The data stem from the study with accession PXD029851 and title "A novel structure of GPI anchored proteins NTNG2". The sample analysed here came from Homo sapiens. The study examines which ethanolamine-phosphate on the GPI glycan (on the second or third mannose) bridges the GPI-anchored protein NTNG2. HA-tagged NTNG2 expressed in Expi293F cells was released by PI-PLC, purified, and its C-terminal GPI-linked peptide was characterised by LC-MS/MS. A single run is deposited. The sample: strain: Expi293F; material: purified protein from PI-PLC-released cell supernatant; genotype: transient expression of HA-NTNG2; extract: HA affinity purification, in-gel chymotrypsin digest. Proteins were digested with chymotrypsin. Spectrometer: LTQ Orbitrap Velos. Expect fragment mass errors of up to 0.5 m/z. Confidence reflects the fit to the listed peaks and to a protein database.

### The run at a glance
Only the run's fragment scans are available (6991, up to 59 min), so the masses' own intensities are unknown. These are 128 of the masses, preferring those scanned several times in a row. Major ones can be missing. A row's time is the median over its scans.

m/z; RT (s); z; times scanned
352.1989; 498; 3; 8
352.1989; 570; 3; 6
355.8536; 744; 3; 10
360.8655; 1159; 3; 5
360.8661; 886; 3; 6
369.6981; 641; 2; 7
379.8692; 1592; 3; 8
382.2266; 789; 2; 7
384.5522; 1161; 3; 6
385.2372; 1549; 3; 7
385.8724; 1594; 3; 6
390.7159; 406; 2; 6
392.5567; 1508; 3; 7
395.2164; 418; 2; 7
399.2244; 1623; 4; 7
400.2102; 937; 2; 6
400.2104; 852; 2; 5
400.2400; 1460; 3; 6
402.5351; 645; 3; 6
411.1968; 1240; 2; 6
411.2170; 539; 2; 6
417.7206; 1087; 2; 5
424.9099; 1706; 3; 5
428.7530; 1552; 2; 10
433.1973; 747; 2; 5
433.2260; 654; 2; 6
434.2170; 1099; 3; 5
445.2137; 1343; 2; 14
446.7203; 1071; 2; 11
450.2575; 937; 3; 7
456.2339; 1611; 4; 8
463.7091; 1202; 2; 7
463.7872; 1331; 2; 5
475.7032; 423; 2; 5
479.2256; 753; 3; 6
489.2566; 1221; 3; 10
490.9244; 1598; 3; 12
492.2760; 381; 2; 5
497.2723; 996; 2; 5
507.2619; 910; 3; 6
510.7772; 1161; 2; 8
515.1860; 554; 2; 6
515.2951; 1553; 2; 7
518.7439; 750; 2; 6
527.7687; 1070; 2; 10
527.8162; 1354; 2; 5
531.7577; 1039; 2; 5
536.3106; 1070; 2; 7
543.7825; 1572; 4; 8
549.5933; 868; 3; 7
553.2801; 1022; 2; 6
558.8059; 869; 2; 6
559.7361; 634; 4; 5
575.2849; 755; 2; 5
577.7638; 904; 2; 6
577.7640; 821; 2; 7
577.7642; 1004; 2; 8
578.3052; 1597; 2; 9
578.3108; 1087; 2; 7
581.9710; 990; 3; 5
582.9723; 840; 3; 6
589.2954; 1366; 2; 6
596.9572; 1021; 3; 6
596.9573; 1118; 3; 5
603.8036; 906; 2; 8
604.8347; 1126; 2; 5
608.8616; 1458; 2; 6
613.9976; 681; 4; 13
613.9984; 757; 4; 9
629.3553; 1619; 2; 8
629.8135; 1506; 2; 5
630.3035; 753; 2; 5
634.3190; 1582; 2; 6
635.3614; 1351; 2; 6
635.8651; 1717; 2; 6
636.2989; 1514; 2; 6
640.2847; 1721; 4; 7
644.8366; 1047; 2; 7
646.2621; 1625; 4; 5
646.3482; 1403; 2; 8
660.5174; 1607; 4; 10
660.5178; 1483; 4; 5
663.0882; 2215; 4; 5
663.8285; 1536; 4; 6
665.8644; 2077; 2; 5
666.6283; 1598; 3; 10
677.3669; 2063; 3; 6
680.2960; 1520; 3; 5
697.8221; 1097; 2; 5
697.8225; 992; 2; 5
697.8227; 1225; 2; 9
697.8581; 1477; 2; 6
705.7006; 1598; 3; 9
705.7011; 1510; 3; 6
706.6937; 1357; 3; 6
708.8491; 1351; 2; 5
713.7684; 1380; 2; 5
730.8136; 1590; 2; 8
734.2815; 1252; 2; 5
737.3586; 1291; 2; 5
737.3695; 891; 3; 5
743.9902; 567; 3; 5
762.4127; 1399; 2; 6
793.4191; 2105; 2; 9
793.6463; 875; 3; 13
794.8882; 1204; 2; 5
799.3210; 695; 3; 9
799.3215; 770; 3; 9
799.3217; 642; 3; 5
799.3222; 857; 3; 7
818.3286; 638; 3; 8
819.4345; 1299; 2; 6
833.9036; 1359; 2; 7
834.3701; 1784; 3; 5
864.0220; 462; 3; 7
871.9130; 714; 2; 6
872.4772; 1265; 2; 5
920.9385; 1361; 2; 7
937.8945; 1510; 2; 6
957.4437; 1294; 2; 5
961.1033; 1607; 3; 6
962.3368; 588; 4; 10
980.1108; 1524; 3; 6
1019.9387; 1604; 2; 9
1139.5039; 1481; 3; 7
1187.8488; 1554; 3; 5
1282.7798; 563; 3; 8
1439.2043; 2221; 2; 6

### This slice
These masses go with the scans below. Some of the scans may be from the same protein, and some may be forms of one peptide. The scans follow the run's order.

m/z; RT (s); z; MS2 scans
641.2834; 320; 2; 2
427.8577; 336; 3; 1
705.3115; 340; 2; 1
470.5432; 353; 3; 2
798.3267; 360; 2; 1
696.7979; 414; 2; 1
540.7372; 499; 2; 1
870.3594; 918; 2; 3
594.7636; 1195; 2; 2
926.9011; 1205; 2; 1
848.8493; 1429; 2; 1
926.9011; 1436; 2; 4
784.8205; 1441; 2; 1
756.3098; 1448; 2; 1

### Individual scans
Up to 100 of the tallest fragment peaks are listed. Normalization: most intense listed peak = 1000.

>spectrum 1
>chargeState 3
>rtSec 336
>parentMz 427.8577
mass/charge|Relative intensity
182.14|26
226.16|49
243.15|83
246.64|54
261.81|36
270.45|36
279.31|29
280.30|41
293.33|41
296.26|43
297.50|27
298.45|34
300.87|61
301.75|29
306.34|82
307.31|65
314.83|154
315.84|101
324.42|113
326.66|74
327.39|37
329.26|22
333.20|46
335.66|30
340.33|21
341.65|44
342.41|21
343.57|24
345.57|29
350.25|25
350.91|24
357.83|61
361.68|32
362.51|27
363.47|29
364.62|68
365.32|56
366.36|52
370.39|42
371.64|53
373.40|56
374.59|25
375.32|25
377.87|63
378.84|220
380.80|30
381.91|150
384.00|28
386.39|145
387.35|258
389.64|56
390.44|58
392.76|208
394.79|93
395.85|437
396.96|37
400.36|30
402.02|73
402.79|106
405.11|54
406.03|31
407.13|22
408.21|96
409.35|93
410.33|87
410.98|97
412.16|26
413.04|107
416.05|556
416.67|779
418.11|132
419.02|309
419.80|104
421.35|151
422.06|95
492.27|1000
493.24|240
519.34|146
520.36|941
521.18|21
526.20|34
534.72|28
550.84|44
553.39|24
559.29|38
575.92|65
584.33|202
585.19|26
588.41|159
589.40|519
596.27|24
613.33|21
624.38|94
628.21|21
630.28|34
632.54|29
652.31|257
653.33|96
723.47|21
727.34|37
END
Annotation:
- y1 +Y, 182.14
- y4 +PRG, 492.27
- y5 +C(+57.02), 652.31
- y8++ +RC(+57.02)A, 520.36
- y9++ +Q, 584.33
- b2 +NQ, 243.15
- b4 +RC(+57.02), 559.29
- b5 +A, 630.28
- b6++ +C(+57.02), 395.85
- precursor-H2O+++, 422.06
- y4 13C, 493.24
- y5 13C, 653.33
Proposed peptides: {"NQRC(+57.02)AC(+57.02)PRGY": "confident, 99%"}

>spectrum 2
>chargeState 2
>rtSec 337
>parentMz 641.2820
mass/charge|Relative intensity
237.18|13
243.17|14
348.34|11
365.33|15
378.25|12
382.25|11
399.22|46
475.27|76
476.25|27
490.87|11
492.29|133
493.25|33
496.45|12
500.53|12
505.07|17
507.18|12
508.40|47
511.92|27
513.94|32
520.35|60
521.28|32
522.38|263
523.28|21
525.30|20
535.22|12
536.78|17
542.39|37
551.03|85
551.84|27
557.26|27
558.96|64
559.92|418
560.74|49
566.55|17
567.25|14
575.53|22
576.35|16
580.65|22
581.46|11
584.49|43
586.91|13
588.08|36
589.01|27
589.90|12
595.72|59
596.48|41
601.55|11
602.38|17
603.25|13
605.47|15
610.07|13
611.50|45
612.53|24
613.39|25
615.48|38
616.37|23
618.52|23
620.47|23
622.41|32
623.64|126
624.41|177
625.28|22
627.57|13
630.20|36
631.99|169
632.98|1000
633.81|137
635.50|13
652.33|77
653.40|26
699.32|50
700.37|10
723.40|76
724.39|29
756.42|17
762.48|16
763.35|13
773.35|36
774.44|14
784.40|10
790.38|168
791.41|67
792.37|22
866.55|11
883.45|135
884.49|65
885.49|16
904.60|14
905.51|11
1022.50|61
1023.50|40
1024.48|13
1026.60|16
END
Same neutral mass as scan 1, in a different charge state and at about the same time. Recurring here: scan 1's y4, y5 and y8++.
Annotation:
- y4, 492.29
- y5 +C(+57.02), 652.33
- y6 +A, 723.40
- y7 +C(+57.02), 883.45
- y8++ +R, 520.35
- b3 +NQR, 399.22
- b6 +C(+57.02)AC(+57.02), 790.38
- b8++ +PR, 522.38
- b9++ +G, 551.03
- y4-NH3, 475.27
- y8-NH3, 1022.50
- b6-NH3, 773.35
- precursor-H2O++, 631.99
- y4-NH3 13C, 476.25
- y4 13C, 493.25
- y5 13C, 653.40
- y6 13C, 724.39
- b6-NH3 13C, 774.44
- b6 13C, 791.41
- y7 13C, 884.49
- y8-NH3 13C, 1023.50
Proposed peptides: {"NQRC(+57.02)AC(+57.02)PRGY": "confident, 99%"}

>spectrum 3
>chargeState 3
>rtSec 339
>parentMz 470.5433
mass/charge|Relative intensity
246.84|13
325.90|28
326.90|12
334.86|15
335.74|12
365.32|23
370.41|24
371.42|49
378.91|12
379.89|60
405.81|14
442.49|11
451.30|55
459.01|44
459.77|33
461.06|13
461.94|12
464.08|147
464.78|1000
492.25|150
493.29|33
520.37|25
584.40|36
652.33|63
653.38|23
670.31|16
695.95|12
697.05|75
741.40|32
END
Compared with scan 1, the neutral mass is about 128.06 Da heavier. Recurring here: that scan's y4, y5, y8++ and y9++.
Annotation:
- y4, 492.25
- y5 +C(+57.02), 652.33
- y8++ +RC(+57.02)A, 520.37
- y9++ +Q, 584.40
- b6++, 379.89
- b6-NH3, 741.40
- precursor-H2O+++, 464.78
- y4 13C, 493.29
- y5 13C, 653.38
Proposed peptides: {"QNQRC(+57.02)AC(+57.02)PRGY": "confident, 99%"}

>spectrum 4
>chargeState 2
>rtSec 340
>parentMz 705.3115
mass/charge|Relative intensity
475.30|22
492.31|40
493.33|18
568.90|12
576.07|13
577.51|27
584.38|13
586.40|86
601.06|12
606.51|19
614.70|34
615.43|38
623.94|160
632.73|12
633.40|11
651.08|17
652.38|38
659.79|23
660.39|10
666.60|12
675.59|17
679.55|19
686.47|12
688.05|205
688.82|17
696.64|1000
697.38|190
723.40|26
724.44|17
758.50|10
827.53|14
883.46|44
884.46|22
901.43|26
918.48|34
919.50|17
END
Compared with scan 2, this peptide measures about 128.06 Da heavier. Shared peaks include that scan's y4, y5, y6 and y7. Moved by the same mass, divided by the ion's charge: scan 2's b6 to 918.48 (b7 here), b8++ to 586.40 (b9++ here).
Annotation:
- y4, 492.31
- y5 +C(+57.02), 652.38
- y6 +A, 723.40
- y7 +C(+57.02), 883.46
- b7, 918.48
- b9++ +PR, 586.40
- y4-NH3, 475.30
- b7-NH3, 901.43
- precursor-H2O++, 696.64
- y7 13C, 884.46
- b7 13C, 919.50
Proposed peptides: {"QNQRC(+57.02)AC(+57.02)PRGY": "confident, 99%"}

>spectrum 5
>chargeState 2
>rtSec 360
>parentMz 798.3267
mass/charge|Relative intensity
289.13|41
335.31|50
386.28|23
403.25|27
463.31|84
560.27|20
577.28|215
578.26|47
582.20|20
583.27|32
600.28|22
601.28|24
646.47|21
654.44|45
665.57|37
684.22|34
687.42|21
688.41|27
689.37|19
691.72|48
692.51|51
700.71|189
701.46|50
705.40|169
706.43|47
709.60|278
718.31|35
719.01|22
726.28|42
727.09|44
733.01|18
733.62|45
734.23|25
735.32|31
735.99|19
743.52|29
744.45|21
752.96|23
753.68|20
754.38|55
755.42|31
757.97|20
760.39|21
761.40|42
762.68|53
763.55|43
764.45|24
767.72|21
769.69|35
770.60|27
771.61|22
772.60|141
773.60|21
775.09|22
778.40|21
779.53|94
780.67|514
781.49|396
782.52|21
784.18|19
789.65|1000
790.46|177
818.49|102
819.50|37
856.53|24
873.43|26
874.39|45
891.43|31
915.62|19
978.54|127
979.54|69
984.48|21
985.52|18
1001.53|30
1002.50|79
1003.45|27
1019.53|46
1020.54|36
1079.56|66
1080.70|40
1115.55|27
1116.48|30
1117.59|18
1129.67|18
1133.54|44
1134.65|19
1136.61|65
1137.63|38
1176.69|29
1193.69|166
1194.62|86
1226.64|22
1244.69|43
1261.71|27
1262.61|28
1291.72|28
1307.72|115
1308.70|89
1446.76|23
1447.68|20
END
Annotation:
- y2 +RC(+57.02), 335.31
- y3 +Q, 463.31
- y4 +N, 577.28
- y5 +Q, 705.40
- y6 +L, 818.49
- y7 +C(+57.02), 978.54
- y8 +T, 1079.56
- y9 +G, 1136.61
- y10 +G, 1193.69
- y11 +N, 1307.72
- b2 +C(+57.02)Q, 289.13
- b3 +N, 403.25
- b7, 778.40
- b8 +L, 891.43
- b9 +Q, 1019.53
- b10 +N, 1133.54
- b11 +Q, 1261.71
- y5-H2O, 687.42
- y5-NH3, 688.41
- y10-NH3, 1176.69
- b3-NH3, 386.28
- b6-H2O, 600.28
- b6-NH3, 601.28
- b7-H2O, 760.39
- b7-NH3, 761.40
- b8-H2O, 873.43
- b8-NH3, 874.39
- b9-H2O, 1001.53
- b9-NH3, 1002.50
- b10-H2O, 1115.55
- b10-NH3, 1116.48
- b12++ or y12-H2O++, 709.60
- precursor-H2O++, 789.65
- y4 13C, 578.26
- y5 13C, 706.43
- y6 13C, 819.50
- y7 13C, 979.54
- b9-NH3 13C, 1003.45
- b9 13C, 1020.54
- y8 13C, 1080.70
- b10-NH3 13C, 1117.59
- b10 13C, 1134.65
- y9 13C, 1137.63
- y10 13C, 1194.62
- y11 13C, 1308.70
Proposed peptides: {"C(+57.02)QNGGTC(+57.02)LQNQRC(+57.02)": "confident, 99%"}

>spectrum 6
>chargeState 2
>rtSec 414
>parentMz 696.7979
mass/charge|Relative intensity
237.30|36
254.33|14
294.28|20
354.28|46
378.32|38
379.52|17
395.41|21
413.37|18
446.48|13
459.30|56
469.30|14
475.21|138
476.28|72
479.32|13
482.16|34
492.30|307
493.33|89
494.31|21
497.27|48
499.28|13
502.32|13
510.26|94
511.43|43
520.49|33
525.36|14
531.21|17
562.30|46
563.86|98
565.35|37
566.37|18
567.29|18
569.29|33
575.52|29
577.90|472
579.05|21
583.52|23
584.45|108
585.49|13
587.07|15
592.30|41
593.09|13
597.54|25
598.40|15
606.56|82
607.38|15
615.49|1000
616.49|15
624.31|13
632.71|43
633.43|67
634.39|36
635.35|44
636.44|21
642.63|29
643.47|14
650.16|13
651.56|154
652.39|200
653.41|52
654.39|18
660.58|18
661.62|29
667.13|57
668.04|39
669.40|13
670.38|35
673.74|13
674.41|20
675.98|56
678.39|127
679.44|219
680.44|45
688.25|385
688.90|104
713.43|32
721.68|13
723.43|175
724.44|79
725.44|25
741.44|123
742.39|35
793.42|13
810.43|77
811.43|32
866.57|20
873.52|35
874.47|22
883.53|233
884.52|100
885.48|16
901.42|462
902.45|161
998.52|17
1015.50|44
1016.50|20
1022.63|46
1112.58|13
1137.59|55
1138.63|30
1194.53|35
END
Against scan 3, this peptide measures about 17.03 Da lighter. Recurring here: scan 3's y4, y5 and y9++.
Annotation:
- y3 +RGY, 395.41
- y4 +P, 492.30
- y5 +C(+57.02), 652.39
- y6 +A, 723.43
- y7 +C(+57.02), 883.53
- y9++ +QR, 584.45
- b3 +(-17.03)-QNQ, 354.28
- b4 +R, 510.26
- b5 +C(+57.02), 670.38
- b6 +A, 741.44
- b7 +C(+57.02), 901.42
- b9++ +PR, 577.90
- b10++ +G, 606.56
- y3-NH3, 378.32
- y5-NH3, 635.35
- b9-NH3, 1137.59
- b10-NH3, 1194.53
- a6, 713.43
- precursor-H2O++, 688.25
- b4 13C, 511.43
- y5-NH3 13C, 636.44
- b6 13C, 742.39
- y7 13C, 884.52
- b7 13C, 902.45
- b9-NH3 13C, 1138.63
Proposed peptides: {"(-17.03)-QNQRC(+57.02)AC(+57.02)PRGY": "confident, 99%"}

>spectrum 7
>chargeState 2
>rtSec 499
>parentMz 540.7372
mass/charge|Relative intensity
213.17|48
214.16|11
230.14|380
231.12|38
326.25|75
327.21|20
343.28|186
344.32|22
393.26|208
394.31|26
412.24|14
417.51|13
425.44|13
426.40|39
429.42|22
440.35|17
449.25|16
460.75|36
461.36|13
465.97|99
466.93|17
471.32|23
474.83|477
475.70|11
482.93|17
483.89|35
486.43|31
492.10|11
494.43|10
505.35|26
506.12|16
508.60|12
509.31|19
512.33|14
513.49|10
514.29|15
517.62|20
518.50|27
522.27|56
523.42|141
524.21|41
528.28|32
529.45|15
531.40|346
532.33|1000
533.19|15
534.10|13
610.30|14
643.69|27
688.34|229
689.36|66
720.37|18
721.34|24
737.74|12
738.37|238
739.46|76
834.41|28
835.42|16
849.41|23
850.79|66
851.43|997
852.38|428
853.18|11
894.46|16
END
Annotation:
- y2 +PN, 230.14
- y3 +Y, 393.26
- y6 +QGC(+57.02), 738.37
- b2 +WR, 343.28
- b3 +Q, 471.32
- b4 +G, 528.28
- b5 +C(+57.02), 688.34
- b6 +Y, 851.43
- b7++ +P, 474.83
- y2-NH3, 213.17
- y6-NH3, 721.34
- b2-NH3, 326.25
- b6-NH3, 834.41
- b7-H2O++, 465.97
- precursor-H2O++, 531.40
- y3 13C, 394.31
- b4 13C, 529.45
- b5 13C, 689.36
- y6 13C, 739.46
- b6-NH3 13C, 835.42
- b6 13C, 852.38
Proposed peptides: {"WRQGC(+57.02)YPN": "confident, 99%"}

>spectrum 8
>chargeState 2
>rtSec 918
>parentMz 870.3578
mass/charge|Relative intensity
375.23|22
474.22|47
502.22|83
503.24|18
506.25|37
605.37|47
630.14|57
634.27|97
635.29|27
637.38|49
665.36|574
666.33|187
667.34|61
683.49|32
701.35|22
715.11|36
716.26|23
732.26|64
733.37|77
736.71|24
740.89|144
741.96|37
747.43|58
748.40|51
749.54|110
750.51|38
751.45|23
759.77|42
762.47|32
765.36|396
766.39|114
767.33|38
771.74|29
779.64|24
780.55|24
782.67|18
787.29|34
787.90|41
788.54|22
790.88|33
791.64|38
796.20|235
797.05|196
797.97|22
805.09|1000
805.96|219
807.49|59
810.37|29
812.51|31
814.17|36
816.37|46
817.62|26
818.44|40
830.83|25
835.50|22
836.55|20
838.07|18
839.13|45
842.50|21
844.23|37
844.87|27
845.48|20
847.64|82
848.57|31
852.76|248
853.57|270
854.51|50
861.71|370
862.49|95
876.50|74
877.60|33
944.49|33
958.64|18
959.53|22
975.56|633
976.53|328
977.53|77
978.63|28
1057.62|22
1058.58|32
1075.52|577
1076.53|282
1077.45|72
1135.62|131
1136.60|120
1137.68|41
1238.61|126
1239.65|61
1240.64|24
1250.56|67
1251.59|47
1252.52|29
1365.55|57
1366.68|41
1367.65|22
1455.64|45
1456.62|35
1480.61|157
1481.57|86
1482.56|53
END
Annotation:
- y3 +DQL, 375.23
- y5 +DD, 605.37
- y6 +C(+57.02), 765.36
- y9 +PNV, 1075.52
- y10 +Y, 1238.61
- y12 +GC(+57.02), 1455.64
- b4, 502.22
- b5 +Y, 665.36
- b6 +P, 762.47
- b7 +N, 876.50
- b8 +V, 975.56
- b9 +C(+57.02), 1135.62
- b10 +D, 1250.56
- b11 +D, 1365.55
- b12 +D, 1480.61
- b12++, 740.89
- b13++ +Q, 805.09
- y6-H2O, 747.43
- y9-NH3, 1058.58
- b8-NH3, 958.64
- a4, 474.22
- a5, 637.38
- precursor-H2O++, 861.71
- b4 13C, 503.24
- b5 13C, 666.33
- y6 13C, 766.39
- b7 13C, 877.60
- b8 13C, 976.53
- y9 13C, 1076.53
- y10 13C, 1239.65
- b10 13C, 1251.59
- b11 13C, 1366.68
- y12 13C, 1456.62
- b12 13C, 1481.57
Proposed peptides: {"RQGC(+57.02)YPNVC(+57.02)DDDQL": "confident, 99%"}

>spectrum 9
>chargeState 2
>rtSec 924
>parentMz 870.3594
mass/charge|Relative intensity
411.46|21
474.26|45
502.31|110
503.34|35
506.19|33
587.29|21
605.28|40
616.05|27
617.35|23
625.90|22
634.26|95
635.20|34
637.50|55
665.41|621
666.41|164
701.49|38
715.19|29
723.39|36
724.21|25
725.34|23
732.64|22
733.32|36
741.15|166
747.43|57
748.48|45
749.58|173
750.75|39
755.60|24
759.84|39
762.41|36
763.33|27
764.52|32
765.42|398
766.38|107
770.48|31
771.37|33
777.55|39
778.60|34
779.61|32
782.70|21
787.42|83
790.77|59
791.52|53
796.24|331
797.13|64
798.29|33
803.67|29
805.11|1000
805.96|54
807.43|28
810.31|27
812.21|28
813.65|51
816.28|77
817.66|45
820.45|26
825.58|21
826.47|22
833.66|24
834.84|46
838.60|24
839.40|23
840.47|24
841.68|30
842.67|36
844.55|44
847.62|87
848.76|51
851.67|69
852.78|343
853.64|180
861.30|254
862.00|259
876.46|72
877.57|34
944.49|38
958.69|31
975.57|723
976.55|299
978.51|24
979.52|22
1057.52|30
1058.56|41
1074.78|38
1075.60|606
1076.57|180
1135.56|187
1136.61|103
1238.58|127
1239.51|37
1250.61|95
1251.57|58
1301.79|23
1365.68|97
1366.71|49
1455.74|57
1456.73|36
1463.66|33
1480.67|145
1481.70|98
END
Same precursor as scan 8 and at about the same time. Shared peaks include that scan's b12, b12++, b13++, y5, y6, y9, y10 and y12.
Annotation:
- y5, 605.28
- y6 +C(+57.02), 765.42
- y8 +NV, 978.51
- y9 +P, 1075.60
- y10 +Y, 1238.58
- y12 +GC(+57.02), 1455.74
- b4, 502.31
- b5 +Y, 665.41
- b6 +P, 762.41
- b7 +N, 876.46
- b8 +V, 975.57
- b9 +C(+57.02), 1135.56
- b10 +D, 1250.61
- b11 +D, 1365.68
- b12 +D, 1480.67
- b12++, 741.15
- b13++ +Q, 805.11
- y5-H2O, 587.29
- y6-H2O, 747.43
- y9-H2O, 1057.52
- y9-NH3, 1058.56
- b12-NH3, 1463.66
- a4, 474.26
- precursor-H2O++, 861.30
- b4 13C, 503.34
- b5 13C, 666.41
- y6 13C, 766.38
- b7 13C, 877.57
- b8 13C, 976.55
- y9 13C, 1076.57
- b9 13C, 1136.61
- y10 13C, 1239.51
- b10 13C, 1251.57
- b11 13C, 1366.71
- y12 13C, 1456.73
- b12 13C, 1481.70
Proposed peptides: {"RQGC(+57.02)YPNVC(+57.02)DDDQL": "confident, 99%"}

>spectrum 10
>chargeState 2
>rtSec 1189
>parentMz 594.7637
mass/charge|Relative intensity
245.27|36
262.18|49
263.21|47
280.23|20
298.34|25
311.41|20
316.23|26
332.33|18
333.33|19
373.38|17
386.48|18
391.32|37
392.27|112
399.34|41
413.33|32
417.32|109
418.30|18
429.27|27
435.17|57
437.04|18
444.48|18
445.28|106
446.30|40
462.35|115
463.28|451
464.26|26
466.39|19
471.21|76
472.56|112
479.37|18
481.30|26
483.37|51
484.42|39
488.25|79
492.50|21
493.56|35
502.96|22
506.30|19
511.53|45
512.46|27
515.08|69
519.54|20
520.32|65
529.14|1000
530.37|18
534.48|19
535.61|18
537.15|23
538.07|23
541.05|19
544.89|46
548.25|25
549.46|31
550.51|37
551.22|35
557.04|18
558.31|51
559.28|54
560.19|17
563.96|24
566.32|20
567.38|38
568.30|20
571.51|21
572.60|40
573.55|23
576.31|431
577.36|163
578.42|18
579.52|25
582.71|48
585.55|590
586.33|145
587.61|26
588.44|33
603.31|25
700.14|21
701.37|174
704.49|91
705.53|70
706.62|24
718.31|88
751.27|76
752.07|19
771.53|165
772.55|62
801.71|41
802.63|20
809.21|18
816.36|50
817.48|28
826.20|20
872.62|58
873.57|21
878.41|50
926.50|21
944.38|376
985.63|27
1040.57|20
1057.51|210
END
Annotation:
- y2 +LL, 245.27
- y4 +DQ, 488.25
- y5 +D, 603.31
- y6 +D, 718.31
- y7 +C(+57.02), 878.41
- b4, 471.21
- b7 +DDD, 816.36
- b8 +Q, 944.38
- b9 +L, 1057.51
- a5, 558.31
- b6 or y6-NH3, 701.37
- precursor-H2O++, 585.55
- b7 13C, 817.48
Proposed peptides: {"PNVC(+57.02)DDDQLL": "confident, 99%"}

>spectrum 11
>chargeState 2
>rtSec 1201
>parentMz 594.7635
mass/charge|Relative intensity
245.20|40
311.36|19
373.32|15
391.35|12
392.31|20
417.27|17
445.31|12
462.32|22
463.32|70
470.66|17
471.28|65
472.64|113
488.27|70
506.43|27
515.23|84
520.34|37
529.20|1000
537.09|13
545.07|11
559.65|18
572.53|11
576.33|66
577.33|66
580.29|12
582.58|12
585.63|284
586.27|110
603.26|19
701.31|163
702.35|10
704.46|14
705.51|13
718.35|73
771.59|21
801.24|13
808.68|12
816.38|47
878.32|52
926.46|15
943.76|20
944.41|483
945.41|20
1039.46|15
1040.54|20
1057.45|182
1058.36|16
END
The same precursor as scan 10 and at about the same time. The peaks in common include scan 10's b7, b8, b9, y2, y4, y6 and y7.
Annotation:
- y2 +LL, 245.20
- y3 +Q, 373.32
- y4 +D, 488.27
- y6 +DD, 718.35
- y7 +C(+57.02), 878.32
- b6, 701.31
- b7 +D, 816.38
- b8 +Q, 944.41
- b9 +L, 1057.45
- b9-NH3, 1040.54
- precursor-H2O++, 585.63
- b6 13C, 702.35
- b8 13C, 945.41
- b9 13C, 1058.36
Proposed peptides: {"PNVC(+57.02)DDDQLL": "confident, 99%"}

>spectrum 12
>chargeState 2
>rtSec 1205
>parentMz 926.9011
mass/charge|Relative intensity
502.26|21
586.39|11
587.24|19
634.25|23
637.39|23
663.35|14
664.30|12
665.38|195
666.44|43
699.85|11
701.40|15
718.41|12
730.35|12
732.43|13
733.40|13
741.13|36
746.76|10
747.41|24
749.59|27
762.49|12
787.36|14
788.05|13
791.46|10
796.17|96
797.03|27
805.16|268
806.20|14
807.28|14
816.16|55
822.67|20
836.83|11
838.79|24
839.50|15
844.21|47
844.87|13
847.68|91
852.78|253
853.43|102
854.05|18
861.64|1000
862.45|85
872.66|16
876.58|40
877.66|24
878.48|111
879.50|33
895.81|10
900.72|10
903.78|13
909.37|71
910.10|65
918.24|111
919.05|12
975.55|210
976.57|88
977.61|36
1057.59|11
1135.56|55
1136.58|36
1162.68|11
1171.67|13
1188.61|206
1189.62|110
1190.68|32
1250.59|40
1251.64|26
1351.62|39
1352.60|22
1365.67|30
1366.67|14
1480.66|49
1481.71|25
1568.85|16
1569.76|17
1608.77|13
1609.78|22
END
Against scan 9, the neutral mass is about 113.08 Da heavier. Shared peaks include scan 9's b5, b7, b8, b9, b10, b11, b12 and b13++. Moved by the same mass: scan 9's y5 to 718.41 (y6 here), y6 to 878.48 (y7 here), y9 to 1188.61 (y10 here), y10 to 1351.62 (y11 here).
Annotation:
- y6, 718.41
- y7 +C(+57.02), 878.48
- y10 +PNV, 1188.61
- y11 +Y, 1351.62
- b4, 502.26
- b5 +Y, 665.38
- b7 +PN, 876.58
- b8 +V, 975.55
- b9 +C(+57.02), 1135.56
- b10 +D, 1250.59
- b11 +D, 1365.67
- b12 +D, 1480.66
- b13++ +Q, 805.16
- b14++ +L, 861.64
- a5, 637.39
- precursor-H2O++, 918.24
- b5 13C, 666.44
- b7 13C, 877.66
- y7 13C, 879.50
- b8 13C, 976.57
- b9 13C, 1136.58
- y10 13C, 1189.62
- b10 13C, 1251.64
- y11 13C, 1352.60
- b11 13C, 1366.67
- b12 13C, 1481.71
Proposed peptides: {"RQGC(+57.02)YPNVC(+57.02)DDDQLL": "confident, 99%"}

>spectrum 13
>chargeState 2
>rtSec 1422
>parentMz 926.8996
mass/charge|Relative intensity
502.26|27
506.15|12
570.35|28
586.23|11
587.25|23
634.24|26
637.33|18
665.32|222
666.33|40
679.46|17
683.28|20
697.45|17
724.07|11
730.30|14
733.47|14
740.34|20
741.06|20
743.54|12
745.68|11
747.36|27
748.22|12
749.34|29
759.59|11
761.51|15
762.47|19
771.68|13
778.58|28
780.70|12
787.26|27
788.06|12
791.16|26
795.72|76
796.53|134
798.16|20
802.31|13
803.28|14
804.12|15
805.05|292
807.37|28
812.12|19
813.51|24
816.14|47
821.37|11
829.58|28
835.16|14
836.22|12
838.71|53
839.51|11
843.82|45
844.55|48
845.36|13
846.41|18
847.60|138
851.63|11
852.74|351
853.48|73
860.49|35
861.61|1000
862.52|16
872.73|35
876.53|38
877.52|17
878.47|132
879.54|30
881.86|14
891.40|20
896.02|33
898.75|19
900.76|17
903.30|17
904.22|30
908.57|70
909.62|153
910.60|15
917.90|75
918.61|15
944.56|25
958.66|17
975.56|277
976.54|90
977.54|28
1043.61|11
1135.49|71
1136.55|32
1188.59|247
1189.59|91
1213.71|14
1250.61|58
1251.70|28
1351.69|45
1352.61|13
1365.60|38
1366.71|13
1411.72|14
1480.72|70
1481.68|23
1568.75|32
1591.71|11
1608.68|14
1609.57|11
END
The same precursor as scan 12, but 4 min later. Shared peaks include that scan's b10, b11, b12, b13++, b14++, y7, y10 and y11.
Annotation:
- y7, 878.47
- y10 +PNV, 1188.59
- y11 +Y, 1351.69
- y13 +GC(+57.02), 1568.75
- b4, 502.26
- b5 +Y, 665.32
- b7 +PN, 876.53
- b8 +V, 975.56
- b9 +C(+57.02), 1135.49
- b10 +D, 1250.61
- b11 +D, 1365.60
- b12 +D, 1480.72
- b13++ +Q, 805.05
- b14++ +L, 861.61
- y7-H2O, 860.49
- b14-H2O++, 852.74
- b5 13C, 666.33
- b7 13C, 877.52
- y7 13C, 879.54
- b8 13C, 976.54
- b9 13C, 1136.55
- y10 13C, 1189.59
- b10 13C, 1251.70
- y11 13C, 1352.61
- b11 13C, 1366.71
- b12 13C, 1481.68
Proposed peptides: {"RQGC(+57.02)YPNVC(+57.02)DDDQLL": "confident, 99%"}

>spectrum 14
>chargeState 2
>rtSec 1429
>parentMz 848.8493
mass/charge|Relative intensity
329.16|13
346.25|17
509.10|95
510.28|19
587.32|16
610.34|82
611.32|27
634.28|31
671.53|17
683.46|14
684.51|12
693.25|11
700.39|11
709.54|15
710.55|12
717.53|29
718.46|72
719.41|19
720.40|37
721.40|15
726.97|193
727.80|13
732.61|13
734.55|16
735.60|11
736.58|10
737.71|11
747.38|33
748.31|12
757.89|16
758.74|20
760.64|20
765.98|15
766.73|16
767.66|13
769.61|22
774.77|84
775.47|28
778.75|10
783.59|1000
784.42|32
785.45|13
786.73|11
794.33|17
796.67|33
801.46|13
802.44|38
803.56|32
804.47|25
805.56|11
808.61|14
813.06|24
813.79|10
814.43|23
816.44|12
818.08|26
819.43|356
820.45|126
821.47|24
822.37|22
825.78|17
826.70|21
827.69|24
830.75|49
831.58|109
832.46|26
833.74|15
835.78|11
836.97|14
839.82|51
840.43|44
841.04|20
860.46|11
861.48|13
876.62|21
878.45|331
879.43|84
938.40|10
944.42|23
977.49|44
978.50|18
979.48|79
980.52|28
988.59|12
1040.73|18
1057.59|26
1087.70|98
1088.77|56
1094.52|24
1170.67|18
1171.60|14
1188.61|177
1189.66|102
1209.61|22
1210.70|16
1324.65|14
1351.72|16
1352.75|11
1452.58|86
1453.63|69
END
Compared with scan 13, the neutral mass is about 156.10 Da lighter. Shared peaks include that scan's y7 and y10. Moved by the same mass: scan 13's b5 to 509.10 (b4 here), b7 to 720.40 (b6 here), b8 to 819.43 (b7 here), b9 to 979.48 (b8 here), b10 to 1094.52 (b9 here).
Annotation:
- y6, 718.46
- y7 +C(+57.02), 878.45
- y8 +V, 977.49
- y10 +PN, 1188.61
- b4, 509.10
- b6 +PN, 720.40
- b7 +V, 819.43
- b8 +C(+57.02), 979.48
- b9 +D, 1094.52
- b10 +D, 1209.61
- b12 +DQ, 1452.58
- b7-NH3, 802.44
- b4 13C, 510.28
- y6 13C, 719.41
- b6 13C, 721.40
- b7 13C, 820.45
- y7 13C, 879.43
- y8 13C, 978.50
- b8 13C, 980.52
- y10 13C, 1189.66
- b10 13C, 1210.70
- b12 13C, 1453.63
Proposed peptides: {"QGC(+57.02)YPNVC(+57.02)DDDQLL": "confident, 99%"}

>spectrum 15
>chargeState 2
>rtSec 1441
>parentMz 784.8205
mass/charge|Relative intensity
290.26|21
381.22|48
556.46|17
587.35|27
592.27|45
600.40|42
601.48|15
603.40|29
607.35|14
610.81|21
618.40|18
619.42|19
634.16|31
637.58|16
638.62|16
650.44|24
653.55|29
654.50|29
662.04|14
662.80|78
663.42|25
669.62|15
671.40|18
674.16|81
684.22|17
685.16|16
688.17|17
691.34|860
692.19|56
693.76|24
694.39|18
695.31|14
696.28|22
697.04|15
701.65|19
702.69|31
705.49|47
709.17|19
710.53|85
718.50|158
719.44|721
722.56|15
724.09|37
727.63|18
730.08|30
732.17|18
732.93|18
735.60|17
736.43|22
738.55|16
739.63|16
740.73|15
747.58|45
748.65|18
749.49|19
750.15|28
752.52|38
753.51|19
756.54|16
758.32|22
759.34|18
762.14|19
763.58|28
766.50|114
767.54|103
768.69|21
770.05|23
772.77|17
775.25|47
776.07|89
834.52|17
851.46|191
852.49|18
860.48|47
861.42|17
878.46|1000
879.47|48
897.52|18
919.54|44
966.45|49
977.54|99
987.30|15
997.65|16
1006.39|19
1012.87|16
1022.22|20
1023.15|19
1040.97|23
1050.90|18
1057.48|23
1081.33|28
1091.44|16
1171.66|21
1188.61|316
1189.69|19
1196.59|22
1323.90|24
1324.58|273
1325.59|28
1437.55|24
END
Relative to scan 14, the neutral mass is about 128.06 Da lighter. Shared peaks include that scan's y6, y7, y8 and y10. Shifted by that mass: that scan's b4 to 381.22 (b3 here), b6 to 592.27 (b5 here), b7 to 691.34 (b6 here), b8 to 851.46 (b7 here), b9 to 966.45 (b8 here).
Annotation:
- y5, 603.40
- y6 +D, 718.50
- y7 +C(+57.02), 878.46
- y8 +V, 977.54
- y10 +PN, 1188.61
- b3 +GC(+57.02)Y, 381.22
- b5 +PN, 592.27
- b6 +V, 691.34
- b7 +C(+57.02), 851.46
- b8 +D, 966.45
- b9 +D, 1081.33
- b10 +D, 1196.59
- b11 +Q, 1324.58
- b12 +L, 1437.55
- y7-H2O, 860.48
- y10-NH3, 1171.66
- a6, 663.42
- precursor-H2O++, 776.07
- b6 13C, 692.19
- b7 13C, 852.49
- y7 13C, 879.47
- y10 13C, 1189.69
- b11 13C, 1325.59
Proposed peptides: {"GC(+57.02)YPNVC(+57.02)DDDQLL": "confident, 99%"}

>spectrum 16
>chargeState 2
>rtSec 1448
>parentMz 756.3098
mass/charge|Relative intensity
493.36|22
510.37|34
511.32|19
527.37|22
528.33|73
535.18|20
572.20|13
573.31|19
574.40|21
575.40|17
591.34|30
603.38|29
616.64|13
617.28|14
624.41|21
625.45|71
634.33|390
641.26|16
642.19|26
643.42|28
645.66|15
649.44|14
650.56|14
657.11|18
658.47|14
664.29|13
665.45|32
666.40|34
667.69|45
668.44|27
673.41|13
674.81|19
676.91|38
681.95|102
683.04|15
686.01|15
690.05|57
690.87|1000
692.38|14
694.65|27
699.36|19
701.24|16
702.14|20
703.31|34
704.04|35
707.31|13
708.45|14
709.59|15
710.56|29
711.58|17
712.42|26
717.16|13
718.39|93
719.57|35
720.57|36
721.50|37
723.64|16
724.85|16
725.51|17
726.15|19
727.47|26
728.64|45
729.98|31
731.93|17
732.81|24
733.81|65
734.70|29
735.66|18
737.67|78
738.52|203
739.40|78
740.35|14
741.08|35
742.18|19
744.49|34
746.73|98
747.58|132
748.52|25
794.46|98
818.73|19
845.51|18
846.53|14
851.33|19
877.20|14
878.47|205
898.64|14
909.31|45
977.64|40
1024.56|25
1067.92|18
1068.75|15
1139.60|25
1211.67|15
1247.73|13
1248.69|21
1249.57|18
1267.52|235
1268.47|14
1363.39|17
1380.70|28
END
Against scan 15, the neutral mass is about 57.02 Da lighter. Recurring here: that scan's y5, y6, y7 and y8. Shifted by that mass: that scan's b5 to 535.18 (b4 here), b6 to 634.33 (b5 here), b7 to 794.46 (b6 here), b8 to 909.31 (b7 here), b9 to 1024.56 (b8 here).
Annotation:
- y5, 603.38
- y6 +D, 718.39
- y7 +C(+57.02), 878.47
- y8 +V, 977.64
- b4, 535.18
- b5 +V, 634.33
- b6 +C(+57.02), 794.46
- b7 +D, 909.31
- b8 +D, 1024.56
- b10 +DQ, 1267.52
- b11 +L, 1380.70
- precursor-H2O++, 747.58
- y6 13C, 719.57
- b10 13C, 1268.47
Proposed peptides: {"C(+57.02)YPNVC(+57.02)DDDQLL": "confident, 99%"}

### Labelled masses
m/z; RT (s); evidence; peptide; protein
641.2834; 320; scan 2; NQRC(+57.02)AC(+57.02)PRGY; NTNG2
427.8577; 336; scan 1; NQRC(+57.02)AC(+57.02)PRGY; NTNG2
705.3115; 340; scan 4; QNQRC(+57.02)AC(+57.02)PRGY; NTNG2
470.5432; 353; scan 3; QNQRC(+57.02)AC(+57.02)PRGY; NTNG2
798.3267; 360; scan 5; C(+57.02)QNGGTC(+57.02)LQNQRC(+57.02); NTNG2
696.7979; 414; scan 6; (-17.03)-QNQRC(+57.02)AC(+57.02)PRGY; NTNG2
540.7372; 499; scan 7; WRQGC(+57.02)YPN; NTNG2
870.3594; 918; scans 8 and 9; RQGC(+57.02)YPNVC(+57.02)DDDQL; NTNG2
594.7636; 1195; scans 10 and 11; PNVC(+57.02)DDDQLL; NTNG2
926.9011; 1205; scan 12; RQGC(+57.02)YPNVC(+57.02)DDDQLL; NTNG2
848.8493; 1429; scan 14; QGC(+57.02)YPNVC(+57.02)DDDQLL; NTNG2
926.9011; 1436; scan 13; RQGC(+57.02)YPNVC(+57.02)DDDQLL; NTNG2
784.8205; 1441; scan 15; GC(+57.02)YPNVC(+57.02)DDDQLL; NTNG2
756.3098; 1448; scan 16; C(+57.02)YPNVC(+57.02)DDDQLL; NTNG2

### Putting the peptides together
- Scans 1, 2, 3, 4, 5, 6, 7, 8, 9, 10, 11, 12, 13, 14, 15 and 16: 10 peptides of Netrin-G2 (NTNG2, Q96CW9). These scans cover residues 447-481 of its 530 residues.